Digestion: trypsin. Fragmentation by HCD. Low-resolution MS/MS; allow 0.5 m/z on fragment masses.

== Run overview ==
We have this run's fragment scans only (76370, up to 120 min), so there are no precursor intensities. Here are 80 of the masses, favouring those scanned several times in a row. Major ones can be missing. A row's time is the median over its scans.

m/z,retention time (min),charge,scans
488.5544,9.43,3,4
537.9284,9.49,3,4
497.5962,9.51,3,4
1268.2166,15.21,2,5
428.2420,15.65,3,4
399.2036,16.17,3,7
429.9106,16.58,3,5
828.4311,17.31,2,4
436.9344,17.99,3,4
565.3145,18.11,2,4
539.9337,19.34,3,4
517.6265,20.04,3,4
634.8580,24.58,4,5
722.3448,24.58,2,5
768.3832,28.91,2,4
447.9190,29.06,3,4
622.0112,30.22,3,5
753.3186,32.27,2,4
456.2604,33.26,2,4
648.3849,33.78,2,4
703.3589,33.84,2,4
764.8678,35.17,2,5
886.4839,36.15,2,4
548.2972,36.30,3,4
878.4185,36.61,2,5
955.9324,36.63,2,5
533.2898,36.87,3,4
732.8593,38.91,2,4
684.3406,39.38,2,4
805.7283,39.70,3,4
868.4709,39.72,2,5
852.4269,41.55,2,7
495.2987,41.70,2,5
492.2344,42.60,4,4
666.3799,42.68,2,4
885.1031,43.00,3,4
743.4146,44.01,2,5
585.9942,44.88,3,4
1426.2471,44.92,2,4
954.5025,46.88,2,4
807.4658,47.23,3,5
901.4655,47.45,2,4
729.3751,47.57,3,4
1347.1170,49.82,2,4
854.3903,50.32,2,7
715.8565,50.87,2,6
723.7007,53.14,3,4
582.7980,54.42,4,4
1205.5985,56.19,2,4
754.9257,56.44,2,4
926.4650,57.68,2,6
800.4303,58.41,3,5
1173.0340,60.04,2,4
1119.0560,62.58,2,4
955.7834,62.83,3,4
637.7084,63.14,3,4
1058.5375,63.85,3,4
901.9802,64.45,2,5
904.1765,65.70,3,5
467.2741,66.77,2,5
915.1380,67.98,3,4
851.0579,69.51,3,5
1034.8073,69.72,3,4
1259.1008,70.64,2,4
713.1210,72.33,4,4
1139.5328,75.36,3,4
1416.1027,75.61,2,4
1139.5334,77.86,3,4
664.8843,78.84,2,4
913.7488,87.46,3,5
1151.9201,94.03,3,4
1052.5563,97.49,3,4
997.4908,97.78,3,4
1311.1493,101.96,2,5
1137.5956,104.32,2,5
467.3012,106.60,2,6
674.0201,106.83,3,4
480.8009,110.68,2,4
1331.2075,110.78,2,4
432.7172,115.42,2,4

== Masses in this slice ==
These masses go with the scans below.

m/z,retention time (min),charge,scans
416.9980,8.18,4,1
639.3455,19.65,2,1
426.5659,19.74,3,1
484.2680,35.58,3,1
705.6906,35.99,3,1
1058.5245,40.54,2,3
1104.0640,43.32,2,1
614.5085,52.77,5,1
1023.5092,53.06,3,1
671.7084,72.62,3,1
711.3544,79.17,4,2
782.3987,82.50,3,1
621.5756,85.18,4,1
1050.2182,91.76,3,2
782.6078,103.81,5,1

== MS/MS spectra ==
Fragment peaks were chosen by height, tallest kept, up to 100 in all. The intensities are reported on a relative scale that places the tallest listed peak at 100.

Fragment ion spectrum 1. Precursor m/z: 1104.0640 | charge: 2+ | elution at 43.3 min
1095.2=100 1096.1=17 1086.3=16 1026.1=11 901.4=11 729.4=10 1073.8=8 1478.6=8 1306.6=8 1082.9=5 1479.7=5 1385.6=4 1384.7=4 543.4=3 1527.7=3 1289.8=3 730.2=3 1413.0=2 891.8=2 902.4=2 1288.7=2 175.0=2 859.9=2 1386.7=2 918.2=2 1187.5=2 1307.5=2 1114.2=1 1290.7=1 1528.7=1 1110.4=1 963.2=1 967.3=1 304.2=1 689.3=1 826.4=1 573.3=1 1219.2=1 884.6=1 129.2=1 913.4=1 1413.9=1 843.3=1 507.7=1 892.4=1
Matched peaks: y_1 = 175.0 | y_4 = 543.4 | y_6 = 729.4 | b_6 = 689.3 | b_13 = 1478.6 | y_8 or b_8 = 901.4 | prec-H2O++ = 1095.2 | y_6 isotope = 730.2 | b_13 isotope = 1479.7
Match: FRALSNPDLYEGDGELRVR, probability 0.99

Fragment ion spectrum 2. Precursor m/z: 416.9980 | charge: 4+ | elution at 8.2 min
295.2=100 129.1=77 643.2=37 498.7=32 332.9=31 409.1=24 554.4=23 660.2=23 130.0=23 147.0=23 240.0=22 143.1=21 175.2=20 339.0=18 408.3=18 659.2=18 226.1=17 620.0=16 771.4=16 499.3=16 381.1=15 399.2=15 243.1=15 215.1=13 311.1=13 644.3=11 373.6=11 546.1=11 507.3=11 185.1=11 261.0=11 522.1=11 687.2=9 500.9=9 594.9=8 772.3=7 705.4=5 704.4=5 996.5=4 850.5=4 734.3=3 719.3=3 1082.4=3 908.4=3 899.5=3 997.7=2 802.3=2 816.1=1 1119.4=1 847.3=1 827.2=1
Matched peaks: y_1 = 147.0 | y_5 = 546.1 | y_6 = 643.2 | y_7 = 771.4 | y_8 = 899.5 | y_9 = 996.5 | y_9++ = 498.7 | y_9+++ = 332.9 | y_11++ = 620.0 | y_1-H2O = 129.1 | y_10-H2O++ = 554.4 | b_2-NH3 = 240.0 | b_3-NH3 = 311.1 | b_4-H2O = 409.1 | b_5-H2O = 522.1 | a_4 = 399.2 | b_12++ or y_12-H2O++ = 660.2 | y_6 isotope = 644.3 | y_7 isotope = 772.3 | y_9 isotope = 997.7
Match: QQAVIEPKKPQATVK, probability 0.99

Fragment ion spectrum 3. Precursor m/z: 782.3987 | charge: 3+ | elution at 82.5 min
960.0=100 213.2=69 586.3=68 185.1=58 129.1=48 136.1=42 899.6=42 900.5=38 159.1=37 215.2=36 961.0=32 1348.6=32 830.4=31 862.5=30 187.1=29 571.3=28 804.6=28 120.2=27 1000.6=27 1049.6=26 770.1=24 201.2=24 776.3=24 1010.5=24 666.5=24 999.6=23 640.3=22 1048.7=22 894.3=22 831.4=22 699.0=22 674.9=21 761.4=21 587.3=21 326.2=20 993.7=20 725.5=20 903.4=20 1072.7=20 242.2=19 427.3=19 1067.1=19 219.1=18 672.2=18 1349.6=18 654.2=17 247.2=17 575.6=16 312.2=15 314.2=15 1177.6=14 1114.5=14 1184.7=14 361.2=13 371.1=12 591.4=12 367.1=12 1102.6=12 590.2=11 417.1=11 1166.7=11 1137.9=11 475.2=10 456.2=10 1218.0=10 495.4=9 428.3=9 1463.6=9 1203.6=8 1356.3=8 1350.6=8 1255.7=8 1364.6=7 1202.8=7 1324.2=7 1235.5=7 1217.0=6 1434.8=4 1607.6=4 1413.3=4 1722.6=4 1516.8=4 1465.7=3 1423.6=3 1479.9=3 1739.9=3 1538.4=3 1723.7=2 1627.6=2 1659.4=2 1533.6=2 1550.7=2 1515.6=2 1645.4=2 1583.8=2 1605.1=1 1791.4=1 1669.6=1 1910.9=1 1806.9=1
Matched peaks: y_2 = 361.2 | y_4 = 586.3 | y_6 = 830.4 | y_10 = 1348.6 | y_10++ = 674.9 | y_11 = 1463.6 | y_12 = 1550.7 | y_13 = 1607.6 | y_13++ = 804.6 | y_14 = 1722.6 | y_16++ = 960.0 | y_16+++ = 640.3 | y_17++ = 1010.5 | y_18++ = 1067.1 | b_2 = 213.2 | b_3 = 326.2 | b_4 = 427.3 | b_6++ = 312.2 | b_14 = 1515.6 | y_12-NH3 = 1533.6 | a_2 = 185.1 | imm. Y = 136.1 | imm. W = 159.1 | y_4 isotope = 587.3 | y_10 isotope = 1349.6 | y_14 isotope = 1723.7
Match: LVITPVDGSDPYEEMIPKWR, probability 0.99

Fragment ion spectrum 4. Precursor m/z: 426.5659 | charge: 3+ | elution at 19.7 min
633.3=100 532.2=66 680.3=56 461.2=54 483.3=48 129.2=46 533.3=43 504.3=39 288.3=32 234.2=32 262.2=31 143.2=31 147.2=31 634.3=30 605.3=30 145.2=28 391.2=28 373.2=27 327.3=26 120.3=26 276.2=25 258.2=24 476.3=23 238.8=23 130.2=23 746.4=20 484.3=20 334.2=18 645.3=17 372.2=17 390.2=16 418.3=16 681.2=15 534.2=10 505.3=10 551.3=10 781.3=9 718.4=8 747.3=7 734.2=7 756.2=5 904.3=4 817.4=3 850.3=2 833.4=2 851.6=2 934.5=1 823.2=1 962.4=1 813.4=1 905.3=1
Matched peaks: y_1 = 147.2 | y_2 = 262.2 | y_3 = 390.2 | y_4 = 461.2 | y_5 = 532.2 | y_6 = 645.3 | b_3 = 391.2 | b_4 = 504.3 | b_5 = 633.3 | b_6 = 746.4 | b_7 = 817.4 | y_3-H2O = 372.2 | a_4 = 476.3 | b_3-H2O or y_3-NH3 = 373.2 | b_4 isotope = 505.3 | b_5 isotope = 634.3 | b_6 isotope = 747.3
Match: ARYLELAAQDK, probability 0.99

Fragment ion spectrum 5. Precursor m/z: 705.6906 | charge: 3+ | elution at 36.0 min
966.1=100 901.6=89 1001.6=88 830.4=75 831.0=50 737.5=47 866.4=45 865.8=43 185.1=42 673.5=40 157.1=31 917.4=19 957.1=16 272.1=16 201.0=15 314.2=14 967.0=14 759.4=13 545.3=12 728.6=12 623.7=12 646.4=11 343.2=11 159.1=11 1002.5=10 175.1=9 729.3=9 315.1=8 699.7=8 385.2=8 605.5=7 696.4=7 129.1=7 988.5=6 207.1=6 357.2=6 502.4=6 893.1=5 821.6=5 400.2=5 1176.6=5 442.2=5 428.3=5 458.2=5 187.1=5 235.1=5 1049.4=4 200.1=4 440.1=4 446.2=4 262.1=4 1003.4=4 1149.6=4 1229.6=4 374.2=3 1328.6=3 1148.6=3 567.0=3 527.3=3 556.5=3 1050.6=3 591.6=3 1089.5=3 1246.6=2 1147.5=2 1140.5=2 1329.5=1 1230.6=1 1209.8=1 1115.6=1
Matched peaks: y_1 = 175.1 | y_9++ = 502.4 | y_10++ = 567.0 | y_11 = 1246.6 | y_11++ = 623.7 | y_12++ = 673.5 | y_13++ = 737.5 | y_14++ = 830.4 | y_15++ = 865.8 | y_16++ = 901.6 | y_17++ = 966.1 | y_18++ = 1001.6 | b_2 = 185.1 | b_3 = 314.2 | b_4 = 385.2 | y_4-NH3 = 442.2 | y_11-NH3 = 1229.6 | y_13-H2O++ = 728.6 | y_14-H2O++ = 821.6 | y_17-H2O++ = 957.1 | a_4 = 357.2 | a_5 = 428.3 | a_2 or y_1-H2O = 157.1 | prec-H2O+++ = 699.7 | imm. W = 159.1 | y_11-NH3 isotope = 1230.6
Match: IAEAAWQVNESTENIGARR, probability 0.99

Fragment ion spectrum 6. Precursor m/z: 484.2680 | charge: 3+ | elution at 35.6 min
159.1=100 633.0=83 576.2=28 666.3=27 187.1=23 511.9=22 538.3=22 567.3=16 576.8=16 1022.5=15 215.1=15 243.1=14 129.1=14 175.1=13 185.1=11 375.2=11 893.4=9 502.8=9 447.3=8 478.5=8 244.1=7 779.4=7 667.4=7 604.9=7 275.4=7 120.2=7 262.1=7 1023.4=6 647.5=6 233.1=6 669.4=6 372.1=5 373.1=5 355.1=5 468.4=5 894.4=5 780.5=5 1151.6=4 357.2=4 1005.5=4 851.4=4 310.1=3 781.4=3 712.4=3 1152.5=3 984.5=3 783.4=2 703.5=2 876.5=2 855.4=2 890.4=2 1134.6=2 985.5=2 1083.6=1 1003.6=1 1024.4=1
Matched peaks: y_1 = 175.1 | y_2 = 262.1 | y_3 = 375.2 | y_4 = 538.3 | y_5 = 666.3 | y_6 = 779.4 | y_7 = 893.4 | y_7++ = 447.3 | y_8 = 1022.5 | y_8++ = 511.9 | y_9 = 1151.6 | y_9++ = 576.2 | y_10++ = 633.0 | b_2 = 187.1 | b_4++ = 215.1 | y_3-H2O = 357.2 | y_7-NH3 = 876.5 | y_8-NH3 = 1005.5 | y_8-H2O++ = 502.8 | y_9-H2O++ = 567.3 | a_2 = 159.1 | y_5 isotope = 667.4 | y_6 isotope = 780.5 | y_7 isotope = 894.4 | y_8 isotope = 1023.4 | y_9 isotope = 1152.5
Match: SVIEENIKYISR, probability 0.99

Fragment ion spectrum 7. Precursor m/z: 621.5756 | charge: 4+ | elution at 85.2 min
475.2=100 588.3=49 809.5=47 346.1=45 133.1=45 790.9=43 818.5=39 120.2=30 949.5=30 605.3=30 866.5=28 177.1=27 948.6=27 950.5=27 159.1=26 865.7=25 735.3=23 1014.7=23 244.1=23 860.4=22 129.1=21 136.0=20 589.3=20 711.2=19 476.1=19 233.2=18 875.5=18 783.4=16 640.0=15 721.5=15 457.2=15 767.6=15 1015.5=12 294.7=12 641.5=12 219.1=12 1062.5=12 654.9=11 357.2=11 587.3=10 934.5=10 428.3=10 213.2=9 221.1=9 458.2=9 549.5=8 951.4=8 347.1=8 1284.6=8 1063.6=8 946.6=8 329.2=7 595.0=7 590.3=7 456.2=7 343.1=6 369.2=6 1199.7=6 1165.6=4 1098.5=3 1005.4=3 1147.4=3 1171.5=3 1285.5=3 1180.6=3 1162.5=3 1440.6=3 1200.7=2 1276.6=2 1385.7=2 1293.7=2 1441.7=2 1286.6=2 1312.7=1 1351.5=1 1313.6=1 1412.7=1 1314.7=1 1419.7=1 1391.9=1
Matched peaks: y_3 = 346.1 | y_4 = 475.2 | y_5 = 588.3 | y_5++ = 294.7 | y_6 = 735.3 | y_8 = 949.5 | y_9 = 1062.5 | y_10 = 1199.7 | y_11 = 1385.7 | y_14++ = 865.7 | y_17++ = 1014.7 | y_20+++ = 790.9 | b_3 = 357.2 | b_4 = 456.2 | b_6 = 641.5 | b_10 = 1098.5 | b_11 = 1284.6 | b_12++ = 711.2 | b_14++ = 818.5 | b_16++ = 948.6 | y_4-H2O = 457.2 | b_14-H2O++ = 809.5 | imm. W = 159.1 | y_4 isotope = 476.1 | y_5 isotope = 589.3 | y_9 isotope = 1063.6 | y_10 isotope = 1200.7 | b_11 isotope = 1285.5
Match: IGWVKGIDDNWHLTLFIENGR, probability 0.99

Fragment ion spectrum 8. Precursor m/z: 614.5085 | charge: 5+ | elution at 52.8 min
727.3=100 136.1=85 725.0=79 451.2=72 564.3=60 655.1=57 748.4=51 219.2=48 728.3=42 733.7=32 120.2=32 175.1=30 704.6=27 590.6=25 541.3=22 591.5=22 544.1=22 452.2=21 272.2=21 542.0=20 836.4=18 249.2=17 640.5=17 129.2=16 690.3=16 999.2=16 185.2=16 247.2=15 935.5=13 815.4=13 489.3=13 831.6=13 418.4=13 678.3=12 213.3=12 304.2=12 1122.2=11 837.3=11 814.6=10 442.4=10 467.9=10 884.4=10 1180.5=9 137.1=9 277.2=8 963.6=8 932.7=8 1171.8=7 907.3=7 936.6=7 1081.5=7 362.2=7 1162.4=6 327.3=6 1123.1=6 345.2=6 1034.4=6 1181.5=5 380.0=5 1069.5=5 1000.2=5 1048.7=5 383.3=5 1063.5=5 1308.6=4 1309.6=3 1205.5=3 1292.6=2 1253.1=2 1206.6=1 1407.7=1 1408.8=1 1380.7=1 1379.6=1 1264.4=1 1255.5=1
Matched peaks: y_1 = 175.1 | y_2 = 304.2 | y_3 = 451.2 | y_4 = 564.3 | y_5 = 727.3 | y_10 = 1205.5 | y_14++ = 831.6 | b_2 = 247.2 | b_3 = 362.2 | b_9 = 1081.5 | b_9++ = 541.3 | b_10 = 1180.5 | b_11 = 1308.6 | b_11++ = 655.1 | b_12 = 1407.7 | b_12++ = 704.6 | b_16++ = 932.7 | b_19+++ = 725.0 | b_20++ = 1122.2 | b_20+++ = 748.4 | b_21++ = 1171.8 | b_7-NH3 = 836.4 | b_9-H2O = 1063.5 | a_2 = 219.2 | imm. F = 120.2 | imm. Y = 136.1 | y_3 isotope = 452.2 | y_5 isotope = 728.3 | b_7-NH3 isotope = 837.3 | b_10 isotope = 1181.5 | y_10 isotope = 1206.6 | b_12 isotope = 1408.8
Match: FVDTPRHVEVQVFGDHHGNAVYLFER, probability 0.99

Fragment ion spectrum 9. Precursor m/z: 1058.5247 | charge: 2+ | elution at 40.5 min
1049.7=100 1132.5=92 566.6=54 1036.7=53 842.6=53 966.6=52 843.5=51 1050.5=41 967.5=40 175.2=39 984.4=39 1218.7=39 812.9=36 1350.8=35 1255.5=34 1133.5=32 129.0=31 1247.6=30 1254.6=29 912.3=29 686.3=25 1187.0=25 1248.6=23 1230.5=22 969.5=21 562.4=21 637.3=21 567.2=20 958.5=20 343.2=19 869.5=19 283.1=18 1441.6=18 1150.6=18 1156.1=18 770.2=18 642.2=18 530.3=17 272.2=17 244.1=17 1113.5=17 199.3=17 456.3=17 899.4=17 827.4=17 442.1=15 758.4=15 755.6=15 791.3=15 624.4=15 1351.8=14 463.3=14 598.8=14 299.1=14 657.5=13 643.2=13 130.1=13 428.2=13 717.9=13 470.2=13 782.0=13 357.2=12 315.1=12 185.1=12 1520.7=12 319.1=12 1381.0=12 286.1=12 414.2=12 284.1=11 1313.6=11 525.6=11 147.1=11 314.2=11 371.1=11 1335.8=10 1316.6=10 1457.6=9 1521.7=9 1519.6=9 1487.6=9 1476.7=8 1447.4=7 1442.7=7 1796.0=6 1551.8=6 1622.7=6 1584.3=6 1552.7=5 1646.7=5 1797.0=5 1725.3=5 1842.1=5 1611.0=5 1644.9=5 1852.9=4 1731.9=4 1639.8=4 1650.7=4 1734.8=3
Relative to scan 5, the neutral mass is about 0.98 Da heavier. Recurring here: scan 5's b_2, b_3, y_1 and y_10++.
Matched peaks: y_1 = 175.2 | y_6 = 686.3 | y_10 = 1132.5 | y_10++ = 566.6 | y_11 = 1247.6 | y_15 = 1731.9 | y_17++ = 966.6 | b_2 = 185.1 | b_3 = 314.2 | b_5 = 456.3 | b_6 = 642.2 | b_7 = 770.2 | b_8 = 869.5 | b_9 = 984.4 | b_10 = 1113.5 | y_4-NH3 = 442.1 | y_8-NH3 = 899.4 | y_11-NH3 = 1230.5 | y_13-NH3 = 1457.6 | b_15-H2O = 1639.8 | a_3 = 286.1 | a_4 = 357.2 | a_5 = 428.2 | y_11++ or b_6-H2O = 624.4 | prec-H2O++ = 1049.7 | y_10 isotope = 1133.5 | y_11 isotope = 1248.6
Match: IAEAAWQVN(+0.98)ESTENIGARR, probability 0.99

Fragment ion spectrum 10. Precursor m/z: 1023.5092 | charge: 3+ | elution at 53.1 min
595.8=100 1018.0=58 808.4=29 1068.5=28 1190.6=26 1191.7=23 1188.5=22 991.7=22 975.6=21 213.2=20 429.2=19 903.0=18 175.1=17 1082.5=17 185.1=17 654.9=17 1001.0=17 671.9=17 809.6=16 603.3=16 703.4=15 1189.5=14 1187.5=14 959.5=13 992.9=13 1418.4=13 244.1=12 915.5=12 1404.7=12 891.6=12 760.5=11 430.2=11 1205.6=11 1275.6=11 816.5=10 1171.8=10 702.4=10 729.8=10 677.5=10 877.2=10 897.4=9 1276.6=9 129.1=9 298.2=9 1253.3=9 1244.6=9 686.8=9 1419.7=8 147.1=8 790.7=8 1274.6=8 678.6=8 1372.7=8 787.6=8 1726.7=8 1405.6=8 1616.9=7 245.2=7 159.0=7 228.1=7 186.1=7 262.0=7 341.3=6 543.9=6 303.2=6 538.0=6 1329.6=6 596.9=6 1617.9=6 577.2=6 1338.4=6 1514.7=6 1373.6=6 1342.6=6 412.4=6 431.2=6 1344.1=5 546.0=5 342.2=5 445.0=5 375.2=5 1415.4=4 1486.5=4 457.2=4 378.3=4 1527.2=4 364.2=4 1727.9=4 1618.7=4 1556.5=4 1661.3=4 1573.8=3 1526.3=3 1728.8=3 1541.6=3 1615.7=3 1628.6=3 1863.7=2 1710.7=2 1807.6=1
The same neutral mass as scan 8, in a different charge state and at about the same time. Recurring here: that scan's b_11++, b_21++, y_1 and y_10.
Matched peaks: y_1 = 175.1 | y_5++ = 364.2 | y_7 = 897.4 | y_9 = 1068.5 | y_10 = 1205.6 | y_10++ = 603.3 | y_11 = 1342.6 | y_11++ = 671.9 | y_13 = 1514.7 | b_11++ = 654.9 | b_15 = 1726.7 | b_17++ = 1001.0 | b_18+++ = 686.8 | b_21++ = 1171.8 | b_22++ = 1253.3 | y_6-H2O = 808.4 | y_10-NH3 = 1188.5 | b_22-NH3++ or b_22-H2O++ = 1244.6 | y_6-H2O isotope = 809.6 | y_10-NH3 isotope = 1189.5 | b_15 isotope = 1727.9
Match: FVDTPRHVEVQVFGDHHGNAVYLFER, probability 0.90

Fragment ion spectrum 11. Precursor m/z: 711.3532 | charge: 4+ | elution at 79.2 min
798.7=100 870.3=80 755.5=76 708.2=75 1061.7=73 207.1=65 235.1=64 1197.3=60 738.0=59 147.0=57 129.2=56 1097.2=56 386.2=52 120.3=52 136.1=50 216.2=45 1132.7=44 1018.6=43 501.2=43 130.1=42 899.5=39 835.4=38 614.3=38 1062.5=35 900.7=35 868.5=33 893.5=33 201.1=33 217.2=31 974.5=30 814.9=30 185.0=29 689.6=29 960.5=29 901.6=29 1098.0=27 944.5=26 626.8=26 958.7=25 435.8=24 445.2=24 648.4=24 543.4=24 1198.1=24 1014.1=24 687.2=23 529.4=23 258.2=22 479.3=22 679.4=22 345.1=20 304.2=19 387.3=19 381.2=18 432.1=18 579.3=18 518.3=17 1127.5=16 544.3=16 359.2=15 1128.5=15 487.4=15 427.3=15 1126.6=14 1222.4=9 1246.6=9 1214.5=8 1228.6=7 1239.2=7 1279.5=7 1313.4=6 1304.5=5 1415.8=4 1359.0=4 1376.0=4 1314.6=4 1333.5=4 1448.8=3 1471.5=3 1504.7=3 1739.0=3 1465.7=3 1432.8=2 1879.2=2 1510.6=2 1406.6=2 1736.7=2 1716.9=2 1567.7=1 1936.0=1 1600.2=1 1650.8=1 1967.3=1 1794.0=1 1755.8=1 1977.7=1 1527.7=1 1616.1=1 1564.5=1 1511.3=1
Matched peaks: y_3 = 386.2 | y_4 = 501.2 | y_5 = 614.3 | y_6++ = 381.2 | y_7++ = 445.2 | y_8 = 1018.6 | y_13++ = 814.9 | y_16++ = 974.5 | y_18++ = 1061.7 | y_18+++ = 708.2 | y_19++ = 1097.2 | y_20++ = 1132.7 | y_20+++ = 755.5 | y_21++ = 1197.3 | y_21+++ = 798.7 | y_23++ = 1304.5 | y_23+++ = 870.3 | y_24+++ = 899.5 | b_2 = 235.1 | b_5 = 579.3 | b_12 = 1214.5 | b_3-H2O = 304.2 | b_4-H2O = 432.1 | a_2 = 207.1 | y_11++ or y_17+++ = 679.4 | imm. F = 120.3 | y_3 isotope = 387.3
Match: FSSQEAASSFGDDRLLIEKFIDNPR, probability 0.99

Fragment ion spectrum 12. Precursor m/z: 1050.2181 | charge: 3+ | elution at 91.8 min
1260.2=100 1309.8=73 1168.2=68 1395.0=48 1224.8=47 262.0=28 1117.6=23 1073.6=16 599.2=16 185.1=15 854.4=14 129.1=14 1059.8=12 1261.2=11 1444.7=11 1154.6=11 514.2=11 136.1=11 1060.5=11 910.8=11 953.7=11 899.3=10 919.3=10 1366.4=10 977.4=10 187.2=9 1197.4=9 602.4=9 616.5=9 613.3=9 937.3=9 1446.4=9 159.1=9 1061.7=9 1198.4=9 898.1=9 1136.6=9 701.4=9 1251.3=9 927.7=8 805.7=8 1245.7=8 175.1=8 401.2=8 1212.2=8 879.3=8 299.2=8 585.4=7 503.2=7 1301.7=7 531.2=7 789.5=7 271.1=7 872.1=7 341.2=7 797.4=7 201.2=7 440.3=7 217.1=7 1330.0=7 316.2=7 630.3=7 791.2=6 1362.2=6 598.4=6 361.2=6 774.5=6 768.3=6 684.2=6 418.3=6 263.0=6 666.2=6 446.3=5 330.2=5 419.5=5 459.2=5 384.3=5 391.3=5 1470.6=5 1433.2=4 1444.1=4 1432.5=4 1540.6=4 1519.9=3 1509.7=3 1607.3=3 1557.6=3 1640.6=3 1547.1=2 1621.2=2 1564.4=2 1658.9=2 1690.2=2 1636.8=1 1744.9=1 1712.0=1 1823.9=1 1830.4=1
Matched peaks: y_1 = 175.1 | y_4 = 446.3 | y_10 = 1073.6 | y_15++ = 854.4 | y_19++ = 1059.8 | y_20++ = 1117.6 | y_21++ = 1168.2 | y_22++ = 1224.8 | y_23++ = 1260.2 | y_24++ = 1309.8 | y_25++ = 1366.4 | y_26++ = 1395.0 | y_27++ = 1444.7 | b_2 = 262.0 | b_3 = 361.2 | b_4 = 418.3 | b_5 = 531.2 | b_6 = 630.3 | b_7 = 701.4 | b_17++ = 899.3 | y_3-NH3 = 330.2 | y_23-H2O++ = 1251.3 | b_4-NH3 = 401.2 | b_5-NH3 = 514.2 | b_6-NH3 = 613.3 | b_8-NH3 = 797.4 | a_5 = 503.2 | a_6 = 602.4 | imm. Y = 136.1
Match: FNVGLVAITDVQNARAQYDTVLANEVTAR, probability 0.98

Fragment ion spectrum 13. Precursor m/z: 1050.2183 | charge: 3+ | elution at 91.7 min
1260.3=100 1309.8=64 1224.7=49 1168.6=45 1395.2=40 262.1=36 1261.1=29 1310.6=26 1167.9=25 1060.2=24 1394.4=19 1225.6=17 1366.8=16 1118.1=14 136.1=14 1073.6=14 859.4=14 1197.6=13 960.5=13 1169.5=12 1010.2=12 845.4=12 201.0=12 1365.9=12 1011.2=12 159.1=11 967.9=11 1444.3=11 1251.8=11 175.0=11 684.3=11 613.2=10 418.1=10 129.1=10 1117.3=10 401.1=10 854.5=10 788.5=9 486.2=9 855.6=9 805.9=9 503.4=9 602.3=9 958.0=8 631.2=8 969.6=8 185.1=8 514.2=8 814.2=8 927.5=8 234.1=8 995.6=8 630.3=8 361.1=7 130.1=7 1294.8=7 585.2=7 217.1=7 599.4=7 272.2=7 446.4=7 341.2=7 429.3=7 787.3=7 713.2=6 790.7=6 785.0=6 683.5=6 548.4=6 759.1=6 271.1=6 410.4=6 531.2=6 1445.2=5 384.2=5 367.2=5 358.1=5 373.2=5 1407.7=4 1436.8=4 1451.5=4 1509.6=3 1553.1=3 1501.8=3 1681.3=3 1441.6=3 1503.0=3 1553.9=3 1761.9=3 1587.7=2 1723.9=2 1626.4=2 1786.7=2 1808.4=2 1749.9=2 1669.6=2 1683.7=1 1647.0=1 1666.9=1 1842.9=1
The same precursor as scan 12 and at about the same time. Recurring here: scan 12's y_19++, y_20++, y_21++, y_22++, y_23++, y_24++, y_26++ and y_27++.
Matched peaks: y_1 = 175.0 | y_4 = 446.4 | y_10 = 1073.6 | y_19++ = 1060.2 | y_20++ = 1117.3 | y_21++ = 1167.9 | y_22++ = 1224.7 | y_23++ = 1260.3 | y_24++ = 1309.8 | y_26++ = 1395.2 | y_27++ = 1444.3 | b_2 = 262.1 | b_3 = 361.1 | b_4 = 418.1 | b_5 = 531.2 | b_6 = 630.3 | y_4-NH3 = 429.3 | b_4-NH3 = 401.1 | b_5-NH3 = 514.2 | b_6-NH3 = 613.2 | b_7-H2O = 683.5 | b_7-NH3 = 684.3 | a_2 = 234.1 | a_5 = 503.4 | a_6 = 602.3 | y_15-NH3++ or y_15-H2O++ = 845.4 | imm. Y = 136.1
Match: FNVGLVAITDVQNARAQYDTVLANEVTAR, probability 0.98

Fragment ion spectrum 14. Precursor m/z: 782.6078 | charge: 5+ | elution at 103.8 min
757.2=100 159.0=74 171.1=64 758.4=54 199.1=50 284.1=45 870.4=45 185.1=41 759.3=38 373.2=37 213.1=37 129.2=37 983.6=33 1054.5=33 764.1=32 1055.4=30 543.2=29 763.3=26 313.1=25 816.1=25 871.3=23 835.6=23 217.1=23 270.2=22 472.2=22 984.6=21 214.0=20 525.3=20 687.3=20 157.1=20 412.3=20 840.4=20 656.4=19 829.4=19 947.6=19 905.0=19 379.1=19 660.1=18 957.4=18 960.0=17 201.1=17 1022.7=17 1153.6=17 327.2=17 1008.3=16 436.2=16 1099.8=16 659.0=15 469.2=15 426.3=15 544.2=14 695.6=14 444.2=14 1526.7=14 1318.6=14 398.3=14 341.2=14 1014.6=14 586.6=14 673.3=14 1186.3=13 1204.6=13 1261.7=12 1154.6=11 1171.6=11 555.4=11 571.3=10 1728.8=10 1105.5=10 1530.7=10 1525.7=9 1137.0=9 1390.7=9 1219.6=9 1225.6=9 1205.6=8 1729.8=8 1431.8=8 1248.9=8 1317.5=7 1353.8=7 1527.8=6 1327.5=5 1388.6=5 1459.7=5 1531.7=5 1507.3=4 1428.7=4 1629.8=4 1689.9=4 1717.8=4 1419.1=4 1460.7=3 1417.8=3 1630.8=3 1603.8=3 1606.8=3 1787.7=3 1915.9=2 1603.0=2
Matched peaks: y_2 = 284.1 | y_6 = 757.2 | y_6++ = 379.1 | y_7 = 870.4 | y_8 = 983.6 | y_9 = 1054.5 | y_10 = 1153.6 | y_12 = 1428.7 | y_13 = 1525.7 | y_13++ = 763.3 | b_2 = 199.1 | b_3 = 270.2 | b_4 = 341.2 | b_5 = 412.3 | b_6 = 525.3 | b_13 = 1459.7 | b_15 = 1629.8 | b_16 = 1728.8 | b_20++ = 1099.8 | b_31++ = 1689.9 | y_1-H2O = 129.2 | a_2 = 171.1 | imm. W = 159.0 | y_6 isotope = 758.4 | y_7 isotope = 871.3 | y_8 isotope = 984.6 | y_10 isotope = 1154.6 | b_13 isotope = 1460.7 | b_15 isotope = 1630.8 | b_16 isotope = 1729.8
Match: VVAAAIEQNYDERGIVWPDAIAPFQVAILPMNMHK picked at isotope +2, probability 0.75 / VVAAAIEQN(+0.98)YDERGIVWPDAIAPFQVAILPMNMHK picked at isotope +1, probability 0.20

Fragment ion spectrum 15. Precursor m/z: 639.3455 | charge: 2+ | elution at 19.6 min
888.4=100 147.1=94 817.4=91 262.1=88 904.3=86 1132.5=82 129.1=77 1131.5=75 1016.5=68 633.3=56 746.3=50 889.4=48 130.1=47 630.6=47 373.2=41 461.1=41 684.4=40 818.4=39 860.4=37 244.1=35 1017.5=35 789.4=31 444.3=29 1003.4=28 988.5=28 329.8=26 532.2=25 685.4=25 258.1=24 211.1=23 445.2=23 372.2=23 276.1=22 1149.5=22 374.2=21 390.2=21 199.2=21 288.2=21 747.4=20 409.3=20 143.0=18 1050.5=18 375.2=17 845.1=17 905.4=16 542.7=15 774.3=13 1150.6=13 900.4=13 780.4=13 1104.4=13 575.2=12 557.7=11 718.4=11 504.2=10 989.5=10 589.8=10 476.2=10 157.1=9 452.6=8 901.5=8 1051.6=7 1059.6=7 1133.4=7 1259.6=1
Same neutral mass as scan 4, in a different charge state and at about the same time. Recurring here: that scan's b_5, b_6, b_7, y_1, y_2, y_3, y_4 and y_5.
Matched peaks: y_1 = 147.1 | y_2 = 262.1 | y_3 = 390.2 | y_4 = 461.1 | y_5 = 532.2 | y_7 = 774.3 | y_8++ = 444.3 | y_9 = 1050.5 | b_4 = 504.2 | b_5 = 633.3 | b_6 = 746.3 | b_7 = 817.4 | b_7++ = 409.3 | b_8 = 888.4 | b_9 = 1016.5 | b_10 = 1131.5 | y_1-H2O = 129.1 | y_2-H2O = 244.1 | y_3-H2O = 372.2 | b_2-NH3 = 211.1 | b_3-H2O = 373.2 | a_4 = 476.2 | a_6 = 718.4 | a_9 = 988.5 | prec-H2O++ = 630.6 | b_6 isotope = 747.4 | b_7 isotope = 818.4 | b_8 isotope = 889.4 | b_9 isotope = 1017.5 | y_9 isotope = 1051.6
Match: ARYLELAAQDK, probability 0.99

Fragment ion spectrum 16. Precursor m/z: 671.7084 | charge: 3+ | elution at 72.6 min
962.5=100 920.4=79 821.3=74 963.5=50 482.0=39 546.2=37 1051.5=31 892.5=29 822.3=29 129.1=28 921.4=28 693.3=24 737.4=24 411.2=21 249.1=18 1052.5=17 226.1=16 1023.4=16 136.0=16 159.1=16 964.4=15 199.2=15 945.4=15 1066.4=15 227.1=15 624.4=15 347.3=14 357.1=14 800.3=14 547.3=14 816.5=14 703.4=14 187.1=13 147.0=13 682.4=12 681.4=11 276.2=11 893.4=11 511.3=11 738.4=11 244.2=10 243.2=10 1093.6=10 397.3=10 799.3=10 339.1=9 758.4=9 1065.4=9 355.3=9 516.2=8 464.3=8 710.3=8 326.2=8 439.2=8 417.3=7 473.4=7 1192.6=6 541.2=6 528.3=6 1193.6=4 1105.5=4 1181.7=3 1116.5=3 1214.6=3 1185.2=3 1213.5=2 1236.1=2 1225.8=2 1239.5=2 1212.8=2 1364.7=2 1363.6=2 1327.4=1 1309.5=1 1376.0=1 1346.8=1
Matched peaks: y_1 = 147.0 | y_3 = 397.3 | y_3++ = 199.2 | y_4 = 511.3 | y_5 = 624.4 | y_6 = 737.4 | y_8 = 962.5 | y_8++ = 482.0 | y_9 = 1093.6 | y_10 = 1192.6 | y_13++ = 799.3 | b_2++ = 136.0 | b_3 = 417.3 | b_4 = 546.2 | b_5 = 693.3 | b_5++ = 347.3 | b_6 = 821.3 | b_6++ = 411.2 | b_7 = 920.4 | b_8 = 1051.5 | y_2-NH3 = 243.2 | b_4-H2O = 528.3 | a_1 = 129.1 | a_7 = 892.5 | b_13-NH3++ or b_13-H2O++ = 800.3 | y_6 isotope = 738.4 | b_6 isotope = 822.3 | b_7 isotope = 921.4 | y_8 isotope = 963.5 | b_8 isotope = 1052.5 | y_10 isotope = 1193.6
Match: RIFEFQVMPQLLNHLK, probability 0.99

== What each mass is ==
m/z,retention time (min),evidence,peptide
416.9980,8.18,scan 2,QQAVIEPKKPQATVK
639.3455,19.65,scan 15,ARYLELAAQDK
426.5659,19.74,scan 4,ARYLELAAQDK
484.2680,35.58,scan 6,SVIEENIKYISR
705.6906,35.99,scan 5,IAEAAWQVNESTENIGARR
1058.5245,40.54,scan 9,IAEAAWQVN(+0.98)ESTENIGARR
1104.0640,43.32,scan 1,FRALSNPDLYEGDGELRVR
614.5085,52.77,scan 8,FVDTPRHVEVQVFGDHHGNAVYLFER
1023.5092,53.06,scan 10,FVDTPRHVEVQVFGDHHGNAVYLFER
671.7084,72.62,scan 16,RIFEFQVMPQLLNHLK
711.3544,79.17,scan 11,FSSQEAASSFGDDRLLIEKFIDNPR
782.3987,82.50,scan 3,LVITPVDGSDPYEEMIPKWR
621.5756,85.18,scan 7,IGWVKGIDDNWHLTLFIENGR
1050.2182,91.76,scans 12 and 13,FNVGLVAITDVQNARAQYDTVLANEVTAR
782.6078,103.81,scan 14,VVAAAIEQNYDERGIVWPDAIAPFQVAILPMNMHK picked at isotope +2 (uncertain)